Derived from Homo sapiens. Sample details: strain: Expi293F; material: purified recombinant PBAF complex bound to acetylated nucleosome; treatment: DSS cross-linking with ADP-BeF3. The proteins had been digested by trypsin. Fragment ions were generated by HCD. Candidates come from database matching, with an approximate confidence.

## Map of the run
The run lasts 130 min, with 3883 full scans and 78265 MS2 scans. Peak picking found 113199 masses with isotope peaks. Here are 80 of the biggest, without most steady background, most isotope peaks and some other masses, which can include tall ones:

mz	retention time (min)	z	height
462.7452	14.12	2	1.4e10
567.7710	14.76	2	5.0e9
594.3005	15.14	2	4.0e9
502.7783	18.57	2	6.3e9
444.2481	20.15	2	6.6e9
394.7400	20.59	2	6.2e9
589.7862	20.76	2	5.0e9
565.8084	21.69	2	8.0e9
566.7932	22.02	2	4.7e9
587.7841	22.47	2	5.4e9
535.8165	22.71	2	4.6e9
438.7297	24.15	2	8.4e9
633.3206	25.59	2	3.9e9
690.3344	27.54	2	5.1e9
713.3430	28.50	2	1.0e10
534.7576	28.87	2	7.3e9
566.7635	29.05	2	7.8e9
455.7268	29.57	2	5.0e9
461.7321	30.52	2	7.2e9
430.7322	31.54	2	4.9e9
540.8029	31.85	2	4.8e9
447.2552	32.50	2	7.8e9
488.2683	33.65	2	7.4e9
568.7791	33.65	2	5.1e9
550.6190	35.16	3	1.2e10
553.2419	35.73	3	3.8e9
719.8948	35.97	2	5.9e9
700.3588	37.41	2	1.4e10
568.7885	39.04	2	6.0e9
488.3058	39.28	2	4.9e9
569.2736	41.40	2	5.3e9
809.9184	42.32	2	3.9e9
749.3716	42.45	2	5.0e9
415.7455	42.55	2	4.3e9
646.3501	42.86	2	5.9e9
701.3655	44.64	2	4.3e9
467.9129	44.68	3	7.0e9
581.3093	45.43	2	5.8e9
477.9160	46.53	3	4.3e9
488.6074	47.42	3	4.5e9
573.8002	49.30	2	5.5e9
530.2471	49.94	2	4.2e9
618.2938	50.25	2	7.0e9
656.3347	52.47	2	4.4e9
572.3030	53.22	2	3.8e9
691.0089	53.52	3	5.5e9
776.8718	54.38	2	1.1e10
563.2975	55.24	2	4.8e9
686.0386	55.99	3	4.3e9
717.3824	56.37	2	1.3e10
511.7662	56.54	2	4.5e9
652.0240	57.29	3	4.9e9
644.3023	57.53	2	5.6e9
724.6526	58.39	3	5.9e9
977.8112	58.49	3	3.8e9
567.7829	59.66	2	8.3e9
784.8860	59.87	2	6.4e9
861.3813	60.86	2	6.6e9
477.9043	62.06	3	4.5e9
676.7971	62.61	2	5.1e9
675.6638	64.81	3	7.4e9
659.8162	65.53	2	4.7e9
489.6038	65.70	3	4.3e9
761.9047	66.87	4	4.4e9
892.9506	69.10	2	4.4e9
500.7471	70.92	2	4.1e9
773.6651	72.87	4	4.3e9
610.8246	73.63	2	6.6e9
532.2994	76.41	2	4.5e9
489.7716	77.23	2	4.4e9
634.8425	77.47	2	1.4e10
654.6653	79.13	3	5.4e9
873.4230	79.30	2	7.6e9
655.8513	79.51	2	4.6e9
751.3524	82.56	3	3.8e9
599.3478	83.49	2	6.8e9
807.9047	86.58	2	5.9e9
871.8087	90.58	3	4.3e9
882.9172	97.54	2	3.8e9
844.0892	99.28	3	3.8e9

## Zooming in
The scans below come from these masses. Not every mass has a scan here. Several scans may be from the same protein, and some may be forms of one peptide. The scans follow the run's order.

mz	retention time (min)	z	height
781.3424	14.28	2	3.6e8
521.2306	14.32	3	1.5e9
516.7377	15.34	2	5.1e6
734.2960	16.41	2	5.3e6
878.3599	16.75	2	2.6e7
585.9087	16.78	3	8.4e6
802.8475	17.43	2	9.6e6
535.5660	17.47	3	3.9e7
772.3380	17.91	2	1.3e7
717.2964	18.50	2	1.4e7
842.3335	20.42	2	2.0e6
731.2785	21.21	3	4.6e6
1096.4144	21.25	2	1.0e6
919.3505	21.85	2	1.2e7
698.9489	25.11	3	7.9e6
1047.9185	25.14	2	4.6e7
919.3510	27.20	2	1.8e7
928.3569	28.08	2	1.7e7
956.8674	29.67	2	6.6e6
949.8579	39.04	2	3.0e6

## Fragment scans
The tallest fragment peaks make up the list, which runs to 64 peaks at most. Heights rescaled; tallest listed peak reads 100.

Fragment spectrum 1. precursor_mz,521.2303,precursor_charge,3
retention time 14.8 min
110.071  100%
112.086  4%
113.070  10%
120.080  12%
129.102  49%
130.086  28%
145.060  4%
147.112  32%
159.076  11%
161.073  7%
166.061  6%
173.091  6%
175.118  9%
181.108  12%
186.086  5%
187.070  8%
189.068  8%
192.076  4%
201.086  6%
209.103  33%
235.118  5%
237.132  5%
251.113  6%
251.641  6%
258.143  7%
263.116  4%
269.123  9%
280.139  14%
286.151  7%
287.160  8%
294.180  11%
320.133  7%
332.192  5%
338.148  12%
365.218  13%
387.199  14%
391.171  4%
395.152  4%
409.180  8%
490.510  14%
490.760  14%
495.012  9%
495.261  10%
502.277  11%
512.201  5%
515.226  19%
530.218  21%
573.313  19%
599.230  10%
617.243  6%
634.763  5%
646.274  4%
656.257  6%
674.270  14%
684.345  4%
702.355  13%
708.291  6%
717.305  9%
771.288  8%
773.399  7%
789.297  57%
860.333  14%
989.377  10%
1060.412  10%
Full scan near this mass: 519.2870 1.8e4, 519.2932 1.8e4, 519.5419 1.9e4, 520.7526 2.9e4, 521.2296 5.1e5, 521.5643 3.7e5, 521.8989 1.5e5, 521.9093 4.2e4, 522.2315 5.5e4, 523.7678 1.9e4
Matched peaks:
y1 147.112
y2 294.180
y3 365.218
y4 502.277
y4^2+ 251.641
y5 573.313
y5^2+ 287.160
y6 702.355
y7^2+ 387.199
b2 286.151
b4 530.218
b6 674.270
b7 789.297
b7^2+ 395.152
b8 860.333
b9 989.377
b10 1060.412
b12^2+ 634.763
b13^2+ 708.291
y1-H2O 129.102
y1-NH3 130.086
y6-H2O 684.345
b2-NH3 269.123
b6-H2O 656.257
b7-H2O 771.288
a6 646.274
prec-H2O^3+ 515.226
SG internal 145.060
DA-CO internal 159.076
AE-CO internal 173.091
AH-CO internal 181.108
DA internal 187.070
AE internal 201.086
AH internal 209.103
AHA internal 280.139
AEAH internal 409.180
imm H 110.071
imm R-NH3 112.086
imm F 120.080
Call: EREDSGDAEAHAFK, 99%

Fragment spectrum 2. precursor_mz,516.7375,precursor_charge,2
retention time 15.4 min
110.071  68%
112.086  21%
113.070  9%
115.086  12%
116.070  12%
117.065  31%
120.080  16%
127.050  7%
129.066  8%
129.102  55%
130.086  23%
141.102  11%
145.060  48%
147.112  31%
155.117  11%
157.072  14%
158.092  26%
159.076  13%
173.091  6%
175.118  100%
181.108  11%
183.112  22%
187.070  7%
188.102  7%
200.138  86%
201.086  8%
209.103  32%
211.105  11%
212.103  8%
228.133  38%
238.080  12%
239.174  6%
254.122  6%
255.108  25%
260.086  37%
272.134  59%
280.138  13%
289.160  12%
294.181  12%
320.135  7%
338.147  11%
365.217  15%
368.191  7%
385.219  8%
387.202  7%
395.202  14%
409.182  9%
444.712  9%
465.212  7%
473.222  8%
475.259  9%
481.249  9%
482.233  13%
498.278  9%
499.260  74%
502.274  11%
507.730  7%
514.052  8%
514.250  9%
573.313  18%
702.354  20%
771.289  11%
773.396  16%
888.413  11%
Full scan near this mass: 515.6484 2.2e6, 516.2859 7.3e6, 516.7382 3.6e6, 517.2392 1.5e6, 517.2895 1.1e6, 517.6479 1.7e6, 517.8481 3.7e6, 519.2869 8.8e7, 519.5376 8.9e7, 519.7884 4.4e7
Against scan 1, this peptide measures about 529.21 Da lighter. Shared peaks include that scan's y1, y2, y3, y4, y5, y6 and y7^2+. Moved by the same mass: scan 1's b6 to 145.060 (b2 here), b7 to 260.086 (b3 here).
Matched peaks:
y1 147.112
y2 294.181
y3 365.217
y4 502.274
y5 573.313
y6 702.354
y7 773.396
y7^2+ 387.202
y8 888.413
y8^2+ 444.712
y9^2+ 473.222
b2 145.060
b3 260.086
y1-H2O 129.102
y1-NH3 130.086
b2-H2O 127.050
a2 117.065
prec-H2O^2+ 507.730
AHA internal 280.138
EAH-H2O internal 320.135
EAH internal 338.147
AEAH internal 409.182
imm H 110.071
imm F 120.080
Call: SGDAEAHAFK, 99%

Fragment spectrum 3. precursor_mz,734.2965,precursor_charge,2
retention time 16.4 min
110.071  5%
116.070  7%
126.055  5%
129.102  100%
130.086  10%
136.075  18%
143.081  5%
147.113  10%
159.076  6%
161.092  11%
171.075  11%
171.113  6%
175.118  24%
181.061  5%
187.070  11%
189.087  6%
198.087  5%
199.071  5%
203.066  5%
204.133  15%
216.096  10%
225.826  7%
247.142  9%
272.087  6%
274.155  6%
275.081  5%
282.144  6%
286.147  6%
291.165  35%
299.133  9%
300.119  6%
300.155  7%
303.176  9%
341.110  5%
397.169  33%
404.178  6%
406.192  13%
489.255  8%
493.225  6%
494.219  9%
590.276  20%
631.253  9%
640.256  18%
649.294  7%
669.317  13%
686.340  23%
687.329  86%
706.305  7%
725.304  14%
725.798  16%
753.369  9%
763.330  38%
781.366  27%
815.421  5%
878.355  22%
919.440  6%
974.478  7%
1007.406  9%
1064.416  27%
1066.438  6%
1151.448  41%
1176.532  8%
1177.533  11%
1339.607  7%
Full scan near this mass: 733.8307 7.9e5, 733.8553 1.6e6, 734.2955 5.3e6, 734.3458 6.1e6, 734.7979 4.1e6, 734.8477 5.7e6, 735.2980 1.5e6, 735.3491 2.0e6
Matched peaks:
y1 175.118
y2 303.176
y3 489.255
y4 649.294
y5 706.305
y6 763.330
y7 878.355
y8 1007.406
y9 1064.416
y10 1151.448
y11^2+ 640.256
b2 189.087
b4 404.178
y2-NH3 286.147
y11-H2O^2+ 631.253
b2-H2O 171.075
b3-H2O 299.133
b3-NH3 300.119
a2 161.092
GGC(cam) internal 275.081
Call: TSQSGEDGGC(cam)WQR, 99%

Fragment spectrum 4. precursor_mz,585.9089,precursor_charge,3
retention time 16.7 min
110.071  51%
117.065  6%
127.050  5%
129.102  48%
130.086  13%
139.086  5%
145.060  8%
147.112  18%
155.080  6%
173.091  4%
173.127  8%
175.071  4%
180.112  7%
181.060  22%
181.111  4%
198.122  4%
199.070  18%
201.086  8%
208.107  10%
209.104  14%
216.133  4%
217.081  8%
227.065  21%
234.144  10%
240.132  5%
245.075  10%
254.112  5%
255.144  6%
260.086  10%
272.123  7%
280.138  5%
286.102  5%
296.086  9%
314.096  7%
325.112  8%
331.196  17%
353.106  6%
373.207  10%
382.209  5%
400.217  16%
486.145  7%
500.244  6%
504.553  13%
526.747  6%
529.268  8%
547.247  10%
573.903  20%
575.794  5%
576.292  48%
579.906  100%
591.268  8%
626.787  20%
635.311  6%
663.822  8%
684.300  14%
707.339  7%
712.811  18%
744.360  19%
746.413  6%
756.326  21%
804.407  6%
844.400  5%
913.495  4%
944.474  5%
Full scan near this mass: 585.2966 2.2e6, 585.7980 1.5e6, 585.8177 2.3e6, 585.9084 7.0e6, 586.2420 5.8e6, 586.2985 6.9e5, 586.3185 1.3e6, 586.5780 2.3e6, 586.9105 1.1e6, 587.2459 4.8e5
Matched peaks:
y1 147.112
y2 234.144
y3 331.196
y7 844.400
y9^2+ 526.747
y10^2+ 591.268
y11^2+ 626.787
y12^2+ 684.300
y13^2+ 712.811
y14^2+ 756.326
y14^3+ 504.553
b2 245.075
y1-H2O 129.102
y1-NH3 130.086
y2-H2O 216.133
y4-H3PO4 400.217
y7-H3PO4 746.413
y12-H3PO4^2+ 635.311
y13-H3PO4^2+ 663.822
y14-H3PO4^2+ 707.339
b2-H2O 227.065
b3-H2O 314.096
b5-H2O 486.145
a2 217.081
prec-H2O^3+ 579.906
SG-CO internal 117.065
SG-H2O internal 127.050
SG internal 145.060
AE-CO internal 173.091
AE internal 201.086
AH internal 209.104
AEA-H2O internal 254.112
DSG internal 260.086
AEA internal 272.123
AHA internal 280.138
imm H 110.071
Call: EDSGDAEAHAFKS(ph)PSK, 95%

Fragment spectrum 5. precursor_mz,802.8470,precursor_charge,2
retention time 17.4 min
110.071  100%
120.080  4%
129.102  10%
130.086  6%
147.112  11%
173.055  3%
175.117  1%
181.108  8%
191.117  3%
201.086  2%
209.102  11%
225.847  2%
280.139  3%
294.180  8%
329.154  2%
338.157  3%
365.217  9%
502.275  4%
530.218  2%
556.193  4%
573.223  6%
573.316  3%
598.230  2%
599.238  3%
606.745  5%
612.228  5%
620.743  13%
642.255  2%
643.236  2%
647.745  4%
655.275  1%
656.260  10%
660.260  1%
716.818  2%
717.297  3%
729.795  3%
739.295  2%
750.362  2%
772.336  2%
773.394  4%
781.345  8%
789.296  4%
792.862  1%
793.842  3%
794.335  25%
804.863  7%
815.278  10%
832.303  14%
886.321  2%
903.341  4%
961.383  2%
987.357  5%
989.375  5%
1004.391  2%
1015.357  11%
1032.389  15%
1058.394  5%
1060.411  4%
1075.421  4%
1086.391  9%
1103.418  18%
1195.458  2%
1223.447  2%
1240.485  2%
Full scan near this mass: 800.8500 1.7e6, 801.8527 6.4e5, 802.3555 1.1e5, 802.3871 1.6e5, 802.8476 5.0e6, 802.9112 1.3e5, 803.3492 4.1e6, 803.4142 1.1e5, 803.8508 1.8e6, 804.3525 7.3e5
Against scan 1, this peptide measures about 43.01 Da heavier. Recurring here: scan 1's y1, y2, y3, y4 and y5. Shifted by that mass: scan 1's b2 to 329.154, b4 to 573.223, b7 to 832.303, b8 to 903.341, b9 to 1032.389.
Matched peaks:
y1 147.112
y2 294.180
y3 365.217
y4 502.275
y5 573.316
y7 773.394
y13^2+ 716.818
b1 173.055
b2 329.154
b4 573.223
b5 660.260
b7 832.303
b8 903.341
b9 1032.389
b10 1103.418
b11 1240.485
b11^2+ 620.743
b12^2+ 656.260
b13^2+ 729.795
y1-H2O 129.102
y1-NH3 130.086
b4-NH3 556.193
b5-NH3 643.236
b7-NH3 815.278
b8-NH3 886.321
b9-NH3 1015.357
b10-NH3 1086.391
b11-NH3 1223.447
b11-NH3^2+ 612.228
b12-NH3^2+ 647.745
a9 1004.391
a10 1075.421
prec-H2O^2+ 793.842
prec-NH3^2+ 794.335
AH-CO internal 181.108
AE internal 201.086
AH internal 209.102
AHA internal 280.139
imm H 110.071
imm F 120.080
Call: (carb)-EREDSGDAEAHAFK, 85%; else another sequence or form, 15%

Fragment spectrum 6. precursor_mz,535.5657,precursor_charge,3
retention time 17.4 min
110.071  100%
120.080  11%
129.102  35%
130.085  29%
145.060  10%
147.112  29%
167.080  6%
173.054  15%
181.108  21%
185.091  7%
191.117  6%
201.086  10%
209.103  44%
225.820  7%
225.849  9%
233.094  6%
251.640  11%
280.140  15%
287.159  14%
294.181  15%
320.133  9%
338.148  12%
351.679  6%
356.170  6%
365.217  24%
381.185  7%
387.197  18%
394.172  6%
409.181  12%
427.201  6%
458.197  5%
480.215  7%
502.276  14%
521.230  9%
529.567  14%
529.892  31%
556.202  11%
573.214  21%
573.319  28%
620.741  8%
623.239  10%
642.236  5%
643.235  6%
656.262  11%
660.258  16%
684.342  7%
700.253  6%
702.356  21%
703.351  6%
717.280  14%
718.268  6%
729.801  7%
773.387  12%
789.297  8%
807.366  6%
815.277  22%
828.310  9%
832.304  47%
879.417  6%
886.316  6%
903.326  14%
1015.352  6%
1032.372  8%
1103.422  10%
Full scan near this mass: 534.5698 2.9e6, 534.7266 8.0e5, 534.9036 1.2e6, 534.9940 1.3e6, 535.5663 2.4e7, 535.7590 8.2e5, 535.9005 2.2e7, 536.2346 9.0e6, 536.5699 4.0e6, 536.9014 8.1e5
The same neutral mass as scan 5, at another charge and at about the same time. Recurring here: that scan's b12^2+, b13^2+, y1, y2, y3, y4, y5 and y7.
Matched peaks:
y1 147.112
y2 294.181
y3 365.217
y4 502.276
y4^2+ 251.640
y5 573.319
y5^2+ 287.159
y6 702.356
y6^2+ 351.679
y7 773.387
y7^2+ 387.197
b1 173.054
b3 458.197
b5 660.258
b6 717.280
b7 832.304
b8 903.326
b9 1032.372
b10 1103.422
b11^2+ 620.741
b12^2+ 656.262
b13^2+ 729.801
y1-H2O 129.102
y1-NH3 130.085
y6-H2O 684.342
b4-NH3 556.202
b5-H2O 642.236
b5-NH3 643.235
b6-NH3 700.253
b7-NH3 815.277
b8-NH3 886.316
b9-NH3 1015.352
a1 145.060
prec-H2O^3+ 529.567
prec-NH3^3+ 529.892
AH-CO internal 181.108
AE internal 201.086
AH internal 209.103
AHA internal 280.140
HAF internal 356.170
AEAH internal 409.181
imm H 110.071
imm F 120.080
Call: (carb)-EREDSGDAEAHAFK, 90%

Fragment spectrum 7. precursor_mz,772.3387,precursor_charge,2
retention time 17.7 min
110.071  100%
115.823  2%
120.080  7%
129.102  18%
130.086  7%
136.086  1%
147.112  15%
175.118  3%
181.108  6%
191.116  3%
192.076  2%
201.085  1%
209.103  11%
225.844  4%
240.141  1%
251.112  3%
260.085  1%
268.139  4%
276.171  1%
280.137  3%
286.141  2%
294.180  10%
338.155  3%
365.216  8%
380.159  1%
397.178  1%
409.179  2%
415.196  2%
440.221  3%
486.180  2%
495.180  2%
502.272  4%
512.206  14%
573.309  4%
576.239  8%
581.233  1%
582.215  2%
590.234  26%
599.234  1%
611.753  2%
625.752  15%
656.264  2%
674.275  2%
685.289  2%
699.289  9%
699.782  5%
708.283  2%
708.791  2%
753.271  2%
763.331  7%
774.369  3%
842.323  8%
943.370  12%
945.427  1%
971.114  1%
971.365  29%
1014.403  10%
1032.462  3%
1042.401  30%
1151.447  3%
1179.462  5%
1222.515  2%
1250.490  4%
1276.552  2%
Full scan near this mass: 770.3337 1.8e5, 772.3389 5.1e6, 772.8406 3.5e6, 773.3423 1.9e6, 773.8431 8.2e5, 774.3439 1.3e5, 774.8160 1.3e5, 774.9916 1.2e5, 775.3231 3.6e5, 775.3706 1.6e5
Relative to scan 1, the neutral mass is about 18.01 Da lighter. The peaks in common include that scan's y1, y2, y3, y4 and y5. Moved by the same mass: scan 1's b2 to 268.139, b4 to 512.206, b6 to 656.264, b8 to 842.323, b9 to 971.365.
Matched peaks:
y1 147.112
y2 294.180
y3 365.216
y4 502.272
y5 573.309
y9 945.427
y10 1032.462
y12 1276.552
b2 268.139
b3 397.178
b4 512.206
b5 599.234
b6 656.264
b8 842.323
b9 971.365
b9^2+ 486.180
b10 1042.401
b11 1179.462
b11^2+ 590.234
b12 1250.490
b12^2+ 625.752
b13^2+ 699.289
y1-H2O 129.102
y1-NH3 130.086
y2-H2O 276.171
b2-NH3 251.112
b3-NH3 380.159
b4-NH3 495.180
b5-H2O 581.233
b5-NH3 582.215
b7-H2O 753.271
a2 240.141
a9 943.370
a10 1014.403
prec-H2O^2+ 763.331
AH-CO internal 181.108
AE internal 201.085
AH internal 209.103
DSG internal 260.085
AHA internal 280.137
AEAH internal 409.179
imm H 110.071
imm F 120.080
Call: (pyro)-EREDSGDAEAHAFK, 75%; else another sequence or form, 25%

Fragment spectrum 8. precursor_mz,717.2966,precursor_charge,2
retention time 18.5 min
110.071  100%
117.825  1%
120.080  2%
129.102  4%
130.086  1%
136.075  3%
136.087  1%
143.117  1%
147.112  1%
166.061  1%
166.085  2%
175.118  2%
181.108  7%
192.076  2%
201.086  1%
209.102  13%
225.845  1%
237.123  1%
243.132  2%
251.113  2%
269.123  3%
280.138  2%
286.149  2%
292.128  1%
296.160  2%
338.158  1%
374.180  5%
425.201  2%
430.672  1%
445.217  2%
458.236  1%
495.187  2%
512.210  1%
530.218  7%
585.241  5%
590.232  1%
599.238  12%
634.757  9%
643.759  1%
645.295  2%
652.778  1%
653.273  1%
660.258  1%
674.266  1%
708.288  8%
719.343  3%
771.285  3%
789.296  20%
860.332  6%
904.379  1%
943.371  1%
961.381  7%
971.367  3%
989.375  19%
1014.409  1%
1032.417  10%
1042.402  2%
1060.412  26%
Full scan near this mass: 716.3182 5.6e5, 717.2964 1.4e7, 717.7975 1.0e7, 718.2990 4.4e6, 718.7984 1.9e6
Compared with scan 1, the neutral mass is about 128.09 Da lighter. The peaks in common include scan 1's b2, b4, b6, b7, b8, b9, b10 and b12^2+. Shifted by that mass: scan 1's y2 to 166.085 (y1 here), y3 to 237.123 (y2 here), y4 to 374.180 (y3 here), y5 to 445.217 (y4 here).
Matched peaks:
y1 166.085
y2 237.123
y3 374.180
y4 445.217
y6 645.295
y9 904.379
y12^2+ 652.778
b2 286.149
b4 530.218
b6 674.266
b7 789.296
b8 860.332
b8^2+ 430.672
b9 989.375
b9^2+ 495.187
b10 1060.412
b11^2+ 599.238
b12^2+ 634.757
b2-NH3 269.123
b4-H2O 512.210
b7-H2O 771.285
b9-H2O 971.367
b10-H2O 1042.402
b11-H2O^2+ 590.232
a9 961.381
a10 1032.417
prec-H2O^2+ 708.288
AH-CO internal 181.108
AE internal 201.086
AH internal 209.102
AHA internal 280.138
imm H 110.071
imm F 120.080
Call: EREDSGDAEAHAF, 99%

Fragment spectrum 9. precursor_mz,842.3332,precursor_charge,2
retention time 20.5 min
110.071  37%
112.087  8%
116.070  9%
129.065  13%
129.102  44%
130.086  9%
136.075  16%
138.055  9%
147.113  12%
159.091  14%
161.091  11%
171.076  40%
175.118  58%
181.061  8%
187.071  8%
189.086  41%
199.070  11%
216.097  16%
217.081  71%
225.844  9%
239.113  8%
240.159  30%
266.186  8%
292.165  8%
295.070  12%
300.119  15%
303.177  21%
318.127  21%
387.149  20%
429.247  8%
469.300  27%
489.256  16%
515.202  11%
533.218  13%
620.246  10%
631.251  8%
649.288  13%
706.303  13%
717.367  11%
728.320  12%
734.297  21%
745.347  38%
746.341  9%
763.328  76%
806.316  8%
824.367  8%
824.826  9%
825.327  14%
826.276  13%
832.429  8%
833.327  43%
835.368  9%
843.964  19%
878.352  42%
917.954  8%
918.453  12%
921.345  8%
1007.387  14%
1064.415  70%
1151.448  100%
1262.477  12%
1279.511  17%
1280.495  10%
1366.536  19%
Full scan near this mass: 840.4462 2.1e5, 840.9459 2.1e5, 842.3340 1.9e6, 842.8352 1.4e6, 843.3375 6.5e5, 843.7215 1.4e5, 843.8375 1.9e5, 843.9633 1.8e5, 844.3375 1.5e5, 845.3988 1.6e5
Relative to scan 3, the neutral mass is about 216.07 Da heavier. The peaks in common include that scan's y3, y4, y5, y6, y7, y8, y9 and y10. Shifted by that mass: scan 3's b4 to 620.246 (b6 here).
Matched peaks:
y1 175.118
y2 303.177
y3 489.256
y4 649.288
y5 706.303
y6 763.328
y7 878.352
y8 1007.387
y9 1064.415
y10 1151.448
y11 1279.511
y12 1366.536
y13^2+ 734.297
b2 217.081
b3 318.127
b5 533.218
b6 620.246
b8 806.316
b9 921.345
y11-NH3 1262.477
y11-H2O^2+ 631.251
b2-H2O 199.070
b3-H2O 300.119
b4-H2O 387.149
b5-H2O 515.202
a2 189.086
prec-H2O^2+ 833.327
GE internal 187.071
SQ internal 216.097
imm R-NH3 112.087
imm W 159.091
Call: TDTSQSGEDGGC(cam)WQR, 99%

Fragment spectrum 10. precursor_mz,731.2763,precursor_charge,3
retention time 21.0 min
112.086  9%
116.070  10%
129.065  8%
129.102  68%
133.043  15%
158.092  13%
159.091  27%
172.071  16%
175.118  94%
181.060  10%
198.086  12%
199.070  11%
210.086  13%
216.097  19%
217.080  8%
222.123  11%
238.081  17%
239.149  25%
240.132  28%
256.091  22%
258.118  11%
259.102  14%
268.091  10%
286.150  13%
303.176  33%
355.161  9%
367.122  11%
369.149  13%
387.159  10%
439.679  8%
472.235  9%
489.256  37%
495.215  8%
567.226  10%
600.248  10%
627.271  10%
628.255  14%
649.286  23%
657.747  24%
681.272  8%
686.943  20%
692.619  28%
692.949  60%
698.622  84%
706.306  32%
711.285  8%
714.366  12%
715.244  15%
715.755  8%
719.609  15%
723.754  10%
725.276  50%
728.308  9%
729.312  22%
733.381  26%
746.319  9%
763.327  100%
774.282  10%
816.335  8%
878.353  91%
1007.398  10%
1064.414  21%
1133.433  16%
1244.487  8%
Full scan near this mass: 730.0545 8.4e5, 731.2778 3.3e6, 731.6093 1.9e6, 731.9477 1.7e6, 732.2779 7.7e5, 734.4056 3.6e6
Compared with scan 9, this peptide measures about 508.16 Da heavier. Recurring here: scan 9's y2, y3, y4, y5, y6, y7, y8 and y9.
Matched peaks:
y1 175.118
y2 303.176
y3 489.256
y4 649.286
y5 706.306
y6 763.327
y7 878.353
y7^2+ 439.679
y8 1007.398
y9 1064.414
y12^2+ 723.754
y13^2+ 774.282
b7 746.319
b12^2+ 657.747
y1-NH3 158.092
y2-NH3 286.150
y3-NH3 472.235
y10-H3PO4 1133.433
y10-H3PO4^2+ 567.226
y12-NH3^2+ 715.244
b2-H2O 239.149
b2-NH3 240.132
b3-NH3 355.161
b6-H2O 627.271
b6-NH3 628.255
b7-H2O 728.308
b7-NH3 729.312
b8-NH3 816.335
prec-H3PO4^3+ 698.622
prec-H2O^3+ 725.276
SQ-H2O internal 198.086
TD-H2O internal 199.070
SQ internal 216.097
TD internal 217.080
imm R-NH3 112.086
imm C(cam) 133.043
imm W 159.091
Call: QKDGTDTSQS(ph)GEDGGC(cam)WQR, 98%

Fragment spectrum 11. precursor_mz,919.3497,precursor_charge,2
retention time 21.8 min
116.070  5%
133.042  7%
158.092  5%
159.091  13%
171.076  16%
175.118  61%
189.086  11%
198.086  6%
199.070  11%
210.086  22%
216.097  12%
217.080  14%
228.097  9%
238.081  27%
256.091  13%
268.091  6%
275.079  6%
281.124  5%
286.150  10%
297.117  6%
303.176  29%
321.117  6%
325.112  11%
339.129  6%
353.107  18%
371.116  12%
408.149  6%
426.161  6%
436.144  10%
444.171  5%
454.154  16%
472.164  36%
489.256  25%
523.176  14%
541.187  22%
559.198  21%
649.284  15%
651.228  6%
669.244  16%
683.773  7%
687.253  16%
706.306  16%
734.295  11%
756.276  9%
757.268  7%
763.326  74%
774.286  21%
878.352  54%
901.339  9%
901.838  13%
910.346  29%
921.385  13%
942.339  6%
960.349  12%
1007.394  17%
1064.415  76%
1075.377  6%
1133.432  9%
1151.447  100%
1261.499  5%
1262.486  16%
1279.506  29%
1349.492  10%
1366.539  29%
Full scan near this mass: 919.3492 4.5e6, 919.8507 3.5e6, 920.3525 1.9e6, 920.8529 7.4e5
Matched peaks:
y1 175.118
y2 303.176
y3 489.256
y4 649.284
y5 706.306
y6 763.326
y7 878.352
y8 1007.394
y9 1064.415
y10 1151.447
y11 1279.506
y12 1366.539
y12^2+ 683.773
y13^2+ 734.295
b3 256.091
b4 371.116
b5 472.164
b6 559.198
b7 687.253
b8 774.286
b10 960.349
b11 1075.377
y1-NH3 158.092
y2-NH3 286.150
y10-H2O 1133.432
y11-H2O 1261.499
y11-NH3 1262.486
b3-H2O 238.081
b4-H2O 353.107
b5-H2O 454.154
b6-H2O 541.187
b7-H2O 669.244
b8-H2O 756.276
b10-H2O 942.339
a3 228.097
a5 444.171
prec-H2O^2+ 910.346
TS-H2O internal 171.076
TS internal 189.086
SQ-H2O internal 198.086
TD-H2O internal 199.070
SQ internal 216.097
TD internal 217.080
GGC(cam) internal 275.079
imm C(cam) 133.042
imm W 159.091
Call: D(-h2o)GTDTSQSGEDGGC(cam)WQR, 45%; else DGT(-h2o)DTSQSGEDGGC(cam)WQR, 40%; else another sequence or form, 15%

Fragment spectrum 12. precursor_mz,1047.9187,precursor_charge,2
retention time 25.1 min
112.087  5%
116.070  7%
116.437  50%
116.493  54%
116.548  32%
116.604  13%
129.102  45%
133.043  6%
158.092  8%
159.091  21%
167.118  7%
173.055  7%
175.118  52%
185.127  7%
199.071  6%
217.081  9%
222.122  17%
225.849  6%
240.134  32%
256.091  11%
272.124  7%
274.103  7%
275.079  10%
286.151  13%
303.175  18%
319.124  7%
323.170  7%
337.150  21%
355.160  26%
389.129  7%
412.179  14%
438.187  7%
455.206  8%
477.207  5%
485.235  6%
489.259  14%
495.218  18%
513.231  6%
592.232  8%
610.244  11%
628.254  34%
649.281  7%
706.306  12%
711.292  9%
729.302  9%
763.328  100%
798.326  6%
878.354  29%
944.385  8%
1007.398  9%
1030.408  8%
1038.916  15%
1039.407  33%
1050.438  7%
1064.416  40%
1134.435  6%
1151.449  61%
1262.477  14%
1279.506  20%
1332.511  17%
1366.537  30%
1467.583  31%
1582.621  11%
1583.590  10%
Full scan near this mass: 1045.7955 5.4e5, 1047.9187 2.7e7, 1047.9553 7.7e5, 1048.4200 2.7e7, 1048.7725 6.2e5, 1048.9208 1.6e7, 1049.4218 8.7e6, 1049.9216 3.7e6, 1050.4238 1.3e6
Relative to scan 10, the neutral mass is about 96.98 Da lighter. The peaks in common include scan 10's y2, y3, y4, y5, y6, y7, y8 and y9.
Matched peaks:
y1 175.118
y2 303.175
y3 489.259
y4 649.281
y5 706.306
y6 763.328
y7 878.354
y8 1007.398
y9 1064.416
y10 1151.449
y11 1279.506
y12 1366.537
y13 1467.583
y14 1582.621
b2 240.134
b3 355.160
b4 412.179
b5 513.231
b6 628.254
b7 729.302
b9 944.385
b13 1332.511
y1-NH3 158.092
y2-NH3 286.151
y11-NH3 1262.477
b2-H2O 222.122
b3-H2O 337.150
b5-H2O 495.218
b6-H2O 610.244
b7-H2O 711.292
b8-H2O 798.326
a5 485.235
prec-H2O^2+ 1038.916
prec-NH3^2+ 1039.407
DG internal 173.055
TD-H2O internal 199.071
TD internal 217.081
DGT-H2O internal 256.091
DGT internal 274.103
GGC(cam) internal 275.079
DGTD internal 389.129
imm R-NH3 112.087
imm C(cam) 133.043
imm W 159.091
Call: (pyro)-QKDGTDTSQSGEDGGC(cam)WQR, 99%

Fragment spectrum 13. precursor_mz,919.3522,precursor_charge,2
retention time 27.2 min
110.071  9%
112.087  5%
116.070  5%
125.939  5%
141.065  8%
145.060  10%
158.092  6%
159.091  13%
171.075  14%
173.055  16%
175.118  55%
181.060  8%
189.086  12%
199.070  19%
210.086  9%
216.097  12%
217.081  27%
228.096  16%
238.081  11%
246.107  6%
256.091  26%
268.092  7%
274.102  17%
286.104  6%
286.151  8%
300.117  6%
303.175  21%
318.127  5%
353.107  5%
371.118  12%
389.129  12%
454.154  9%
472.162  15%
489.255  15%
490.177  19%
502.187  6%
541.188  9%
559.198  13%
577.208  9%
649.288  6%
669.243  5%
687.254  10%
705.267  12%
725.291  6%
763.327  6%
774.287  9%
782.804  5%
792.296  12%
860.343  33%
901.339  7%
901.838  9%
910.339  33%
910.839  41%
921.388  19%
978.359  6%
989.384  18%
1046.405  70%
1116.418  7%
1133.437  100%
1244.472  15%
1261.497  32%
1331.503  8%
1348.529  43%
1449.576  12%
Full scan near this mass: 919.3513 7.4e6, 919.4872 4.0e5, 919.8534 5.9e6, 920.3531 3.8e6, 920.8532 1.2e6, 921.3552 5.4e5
Against scan 9, this peptide measures about 154.04 Da heavier. Shared peaks include that scan's y1, y2, y3, y4 and y6. Moved by the same mass: that scan's y5 to 860.343 (y7 here).
Matched peaks:
y1 175.118
y2 303.175
y3 489.255
y4 649.288
y6 763.327
y7 860.343
y8 989.384
y9 1046.405
y10 1133.437
y11 1261.497
y12 1348.529
y13 1449.576
y13^2+ 725.291
y14^2+ 782.804
b2 173.055
b3 274.102
b4 389.129
b5 490.177
b6 577.208
b7 705.267
b8 792.296
b10 978.359
y1-NH3 158.092
y2-NH3 286.151
y10-NH3 1116.418
y11-NH3 1244.472
y12-NH3 1331.503
b3-H2O 256.091
b4-H2O 371.118
b5-H2O 472.162
b6-H2O 559.198
b7-H2O 687.254
b8-H2O 774.287
a2 145.060
a3 246.107
prec-H2O^2+ 910.339
prec-NH3^2+ 910.839
TS-H2O internal 171.075
TS internal 189.086
TD-H2O internal 199.070
SQ internal 216.097
TD internal 217.081
TDT-H2O internal 300.117
TDT internal 318.127
imm R-NH3 112.087
imm W 159.091
Call: DGTDTSQSGED(-h2o)GGC(cam)WQR, 90%

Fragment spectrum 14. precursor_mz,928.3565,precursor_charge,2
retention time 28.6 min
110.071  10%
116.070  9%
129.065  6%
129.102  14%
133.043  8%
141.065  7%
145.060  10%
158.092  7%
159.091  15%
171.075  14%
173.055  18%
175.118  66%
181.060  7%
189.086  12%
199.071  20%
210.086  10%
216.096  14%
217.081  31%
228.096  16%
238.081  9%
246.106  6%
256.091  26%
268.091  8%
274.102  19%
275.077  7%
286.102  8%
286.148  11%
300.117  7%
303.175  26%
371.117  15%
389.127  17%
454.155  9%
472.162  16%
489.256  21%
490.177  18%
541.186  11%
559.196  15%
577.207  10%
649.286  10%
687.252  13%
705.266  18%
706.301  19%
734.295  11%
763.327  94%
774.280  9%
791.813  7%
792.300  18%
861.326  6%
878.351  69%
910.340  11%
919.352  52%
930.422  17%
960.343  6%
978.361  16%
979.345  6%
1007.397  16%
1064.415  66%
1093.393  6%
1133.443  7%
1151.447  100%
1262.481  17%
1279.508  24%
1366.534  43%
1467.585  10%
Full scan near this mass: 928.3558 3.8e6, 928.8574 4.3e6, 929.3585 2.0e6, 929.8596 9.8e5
Against scan 13, the neutral mass is about 18.01 Da heavier. The peaks in common include that scan's b7, b8, b10, y1, y2, y3, y4 and y6. Shifted by that mass: scan 13's y7 to 878.351, y8 to 1007.397, y9 to 1064.415, y10 to 1151.447, y11 to 1279.508.
Matched peaks:
y1 175.118
y2 303.175
y3 489.256
y4 649.286
y5 706.301
y6 763.327
y7 878.351
y8 1007.397
y9 1064.415
y10 1151.447
y11 1279.508
y12 1366.534
y13 1467.585
y13^2+ 734.295
y14^2+ 791.813
b2 173.055
b3 274.102
b4 389.127
b5 490.177
b6 577.207
b7 705.266
b8 792.300
b10 978.361
b11 1093.393
y1-NH3 158.092
y2-NH3 286.148
y7-NH3 861.326
y10-H2O 1133.443
y11-NH3 1262.481
b3-H2O 256.091
b4-H2O 371.117
b5-H2O 472.162
b6-H2O 559.196
b7-H2O 687.252
b8-H2O 774.280
b10-H2O 960.343
a2 145.060
a3 246.106
prec-H2O^2+ 919.352
TS-H2O internal 171.075
TS internal 189.086
TD-H2O internal 199.071
SQ internal 216.096
TD internal 217.081
imm C(cam) 133.043
imm W 159.091
Call: DGTDTSQSGEDGGC(cam)WQR, 99%

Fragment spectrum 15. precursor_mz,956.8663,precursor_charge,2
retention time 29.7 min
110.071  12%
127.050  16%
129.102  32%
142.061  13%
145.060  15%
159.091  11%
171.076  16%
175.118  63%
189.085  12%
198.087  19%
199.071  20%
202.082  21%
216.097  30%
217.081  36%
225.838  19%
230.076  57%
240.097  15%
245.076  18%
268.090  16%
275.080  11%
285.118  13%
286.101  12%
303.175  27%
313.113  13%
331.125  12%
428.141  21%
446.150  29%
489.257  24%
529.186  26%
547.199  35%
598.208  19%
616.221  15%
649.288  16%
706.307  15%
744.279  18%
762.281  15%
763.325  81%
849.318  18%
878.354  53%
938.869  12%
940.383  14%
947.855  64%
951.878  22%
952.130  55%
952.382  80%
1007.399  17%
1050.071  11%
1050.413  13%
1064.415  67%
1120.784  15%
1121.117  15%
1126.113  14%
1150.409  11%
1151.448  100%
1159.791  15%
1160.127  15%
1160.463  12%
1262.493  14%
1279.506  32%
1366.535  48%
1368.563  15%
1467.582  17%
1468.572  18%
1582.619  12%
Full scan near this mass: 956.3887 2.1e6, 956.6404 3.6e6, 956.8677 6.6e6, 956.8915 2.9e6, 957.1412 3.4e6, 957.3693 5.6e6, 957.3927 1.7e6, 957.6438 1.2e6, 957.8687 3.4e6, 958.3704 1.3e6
Relative to scan 14, this peptide measures about 57.02 Da heavier. Recurring here: scan 14's y6, y7, y8, y9, y10, y11, y12 and y13. Moved by the same mass: that scan's b2 to 230.076, b3 to 331.125, b4 to 446.150, b5 to 547.199, b7 to 762.281.
Matched peaks:
y1 175.118
y2 303.175
y3 489.257
y4 649.288
y5 706.307
y6 763.325
y7 878.354
y8 1007.399
y9 1064.415
y10 1151.448
y11 1279.506
y12 1366.535
y13 1467.582
y14 1582.619
b2 230.076
b3 331.125
b4 446.150
b5 547.199
b7 762.281
b8 849.318
b11 1150.409
y11-NH3 1262.493
b3-H2O 313.113
b4-H2O 428.141
b5-H2O 529.186
b6-H2O 616.221
b7-H2O 744.279
a1 145.060
a2 202.082
prec-H2O^2+ 947.855
TS-H2O internal 171.076
TS internal 189.085
SQ-H2O internal 198.087
TD-H2O internal 199.071
SQ internal 216.097
TD internal 217.081
ED internal 245.076
GGC(cam) internal 275.080
imm W 159.091
Call: (cam)-DGTDTSQSGEDGGC(cam)WQR, 65%; else D(cam)GTDTSQSGEDGGC(cam)WQR, 5%; else another sequence or form, 30%

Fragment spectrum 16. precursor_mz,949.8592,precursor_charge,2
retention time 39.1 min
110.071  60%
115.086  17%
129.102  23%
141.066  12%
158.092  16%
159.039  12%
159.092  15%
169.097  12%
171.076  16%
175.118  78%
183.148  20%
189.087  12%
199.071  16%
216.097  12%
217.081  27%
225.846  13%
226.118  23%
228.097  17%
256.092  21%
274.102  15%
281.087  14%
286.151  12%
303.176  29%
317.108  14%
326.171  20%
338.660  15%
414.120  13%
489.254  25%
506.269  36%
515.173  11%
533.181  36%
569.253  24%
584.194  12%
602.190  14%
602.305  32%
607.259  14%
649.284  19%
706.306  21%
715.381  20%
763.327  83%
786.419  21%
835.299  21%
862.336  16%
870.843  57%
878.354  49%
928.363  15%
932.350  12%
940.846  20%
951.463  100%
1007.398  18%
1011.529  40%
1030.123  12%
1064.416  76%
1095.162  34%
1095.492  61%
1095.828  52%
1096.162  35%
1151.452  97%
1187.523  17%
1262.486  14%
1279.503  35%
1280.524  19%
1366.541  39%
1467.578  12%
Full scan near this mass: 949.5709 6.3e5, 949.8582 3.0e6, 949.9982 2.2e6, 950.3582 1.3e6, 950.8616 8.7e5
Against scan 14, this peptide measures about 43.01 Da heavier. Recurring here: that scan's y6, y7, y8, y9, y10, y11, y12 and y13. Shifted by that mass: that scan's b3 to 317.108, b5 to 533.181, b8 to 835.299.
Matched peaks:
y1 175.118
y2 303.176
y3 489.254
y4 649.284
y5 706.306
y6 763.327
y7 878.354
y8 1007.398
y9 1064.416
y10 1151.452
y11 1279.503
y12 1366.541
y13 1467.578
y16^2+ 870.843
b1 159.039
b3 317.108
b5 533.181
b8 835.299
y1-NH3 158.092
y2-NH3 286.151
y11-NH3 1262.486
y16-NH3^2+ 862.336
b4-H2O 414.120
b5-H2O 515.173
prec-H2O^2+ 940.846
TS-H2O internal 171.076
TS internal 189.087
TD-H2O internal 199.071
SQ internal 216.097
TD internal 217.081
GTD-H2O internal 256.092
GTD internal 274.102
imm W 159.092
Call: (carb)-DGTDTSQSGEDGGC(cam)WQR, 75%; else another sequence or form, 25%

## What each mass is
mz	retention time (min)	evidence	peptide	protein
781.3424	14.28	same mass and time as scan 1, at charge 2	EREDSGDAEAHAFK	BRD7
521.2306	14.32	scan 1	EREDSGDAEAHAFK	BRD7
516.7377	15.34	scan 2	SGDAEAHAFK	BRD7
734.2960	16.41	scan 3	TSQSGEDGGC(cam)WQR	BRD7
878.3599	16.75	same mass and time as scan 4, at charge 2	EDSGDAEAHAFKS(ph)PSK	BRD7
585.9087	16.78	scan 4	EDSGDAEAHAFKS(ph)PSK	BRD7
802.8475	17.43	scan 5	(carb)-EREDSGDAEAHAFK	BRD7
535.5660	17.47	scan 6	(carb)-EREDSGDAEAHAFK	BRD7
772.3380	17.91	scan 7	(pyro)-EREDSGDAEAHAFK (uncertain)	BRD7, if the peptide is right
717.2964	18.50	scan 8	EREDSGDAEAHAF	BRD7
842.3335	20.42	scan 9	TDTSQSGEDGGC(cam)WQR	BRD7
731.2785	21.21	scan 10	QKDGTDTSQS(ph)GEDGGC(cam)WQR	BRD7
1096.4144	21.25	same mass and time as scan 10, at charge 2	QKDGTDTSQS(ph)GEDGGC(cam)WQR	BRD7
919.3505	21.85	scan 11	D(-h2o)GTDTSQSGEDGGC(cam)WQR (site uncertain)	BRD7
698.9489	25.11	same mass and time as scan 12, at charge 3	(pyro)-QKDGTDTSQSGEDGGC(cam)WQR	BRD7
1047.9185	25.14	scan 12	(pyro)-QKDGTDTSQSGEDGGC(cam)WQR	BRD7
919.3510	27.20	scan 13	DGTDTSQSGED(-h2o)GGC(cam)WQR	BRD7
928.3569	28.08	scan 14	DGTDTSQSGEDGGC(cam)WQR	BRD7
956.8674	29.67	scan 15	(cam)-DGTDTSQSGEDGGC(cam)WQR (uncertain)	BRD7, if the peptide is right
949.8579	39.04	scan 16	(carb)-DGTDTSQSGEDGGC(cam)WQR (uncertain)	BRD7, if the peptide is right

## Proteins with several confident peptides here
- Scans 1, 2, 3, 4, 5, 6, 8, 9, 10, 11, 12, 13 and 14: 8 peptides of Bromodomain-containing protein 7 (BRD7, Q9NPI1). These scans cover residues 256-292 of its 651 residues. Scans 7, 15 and 16 may belong here too.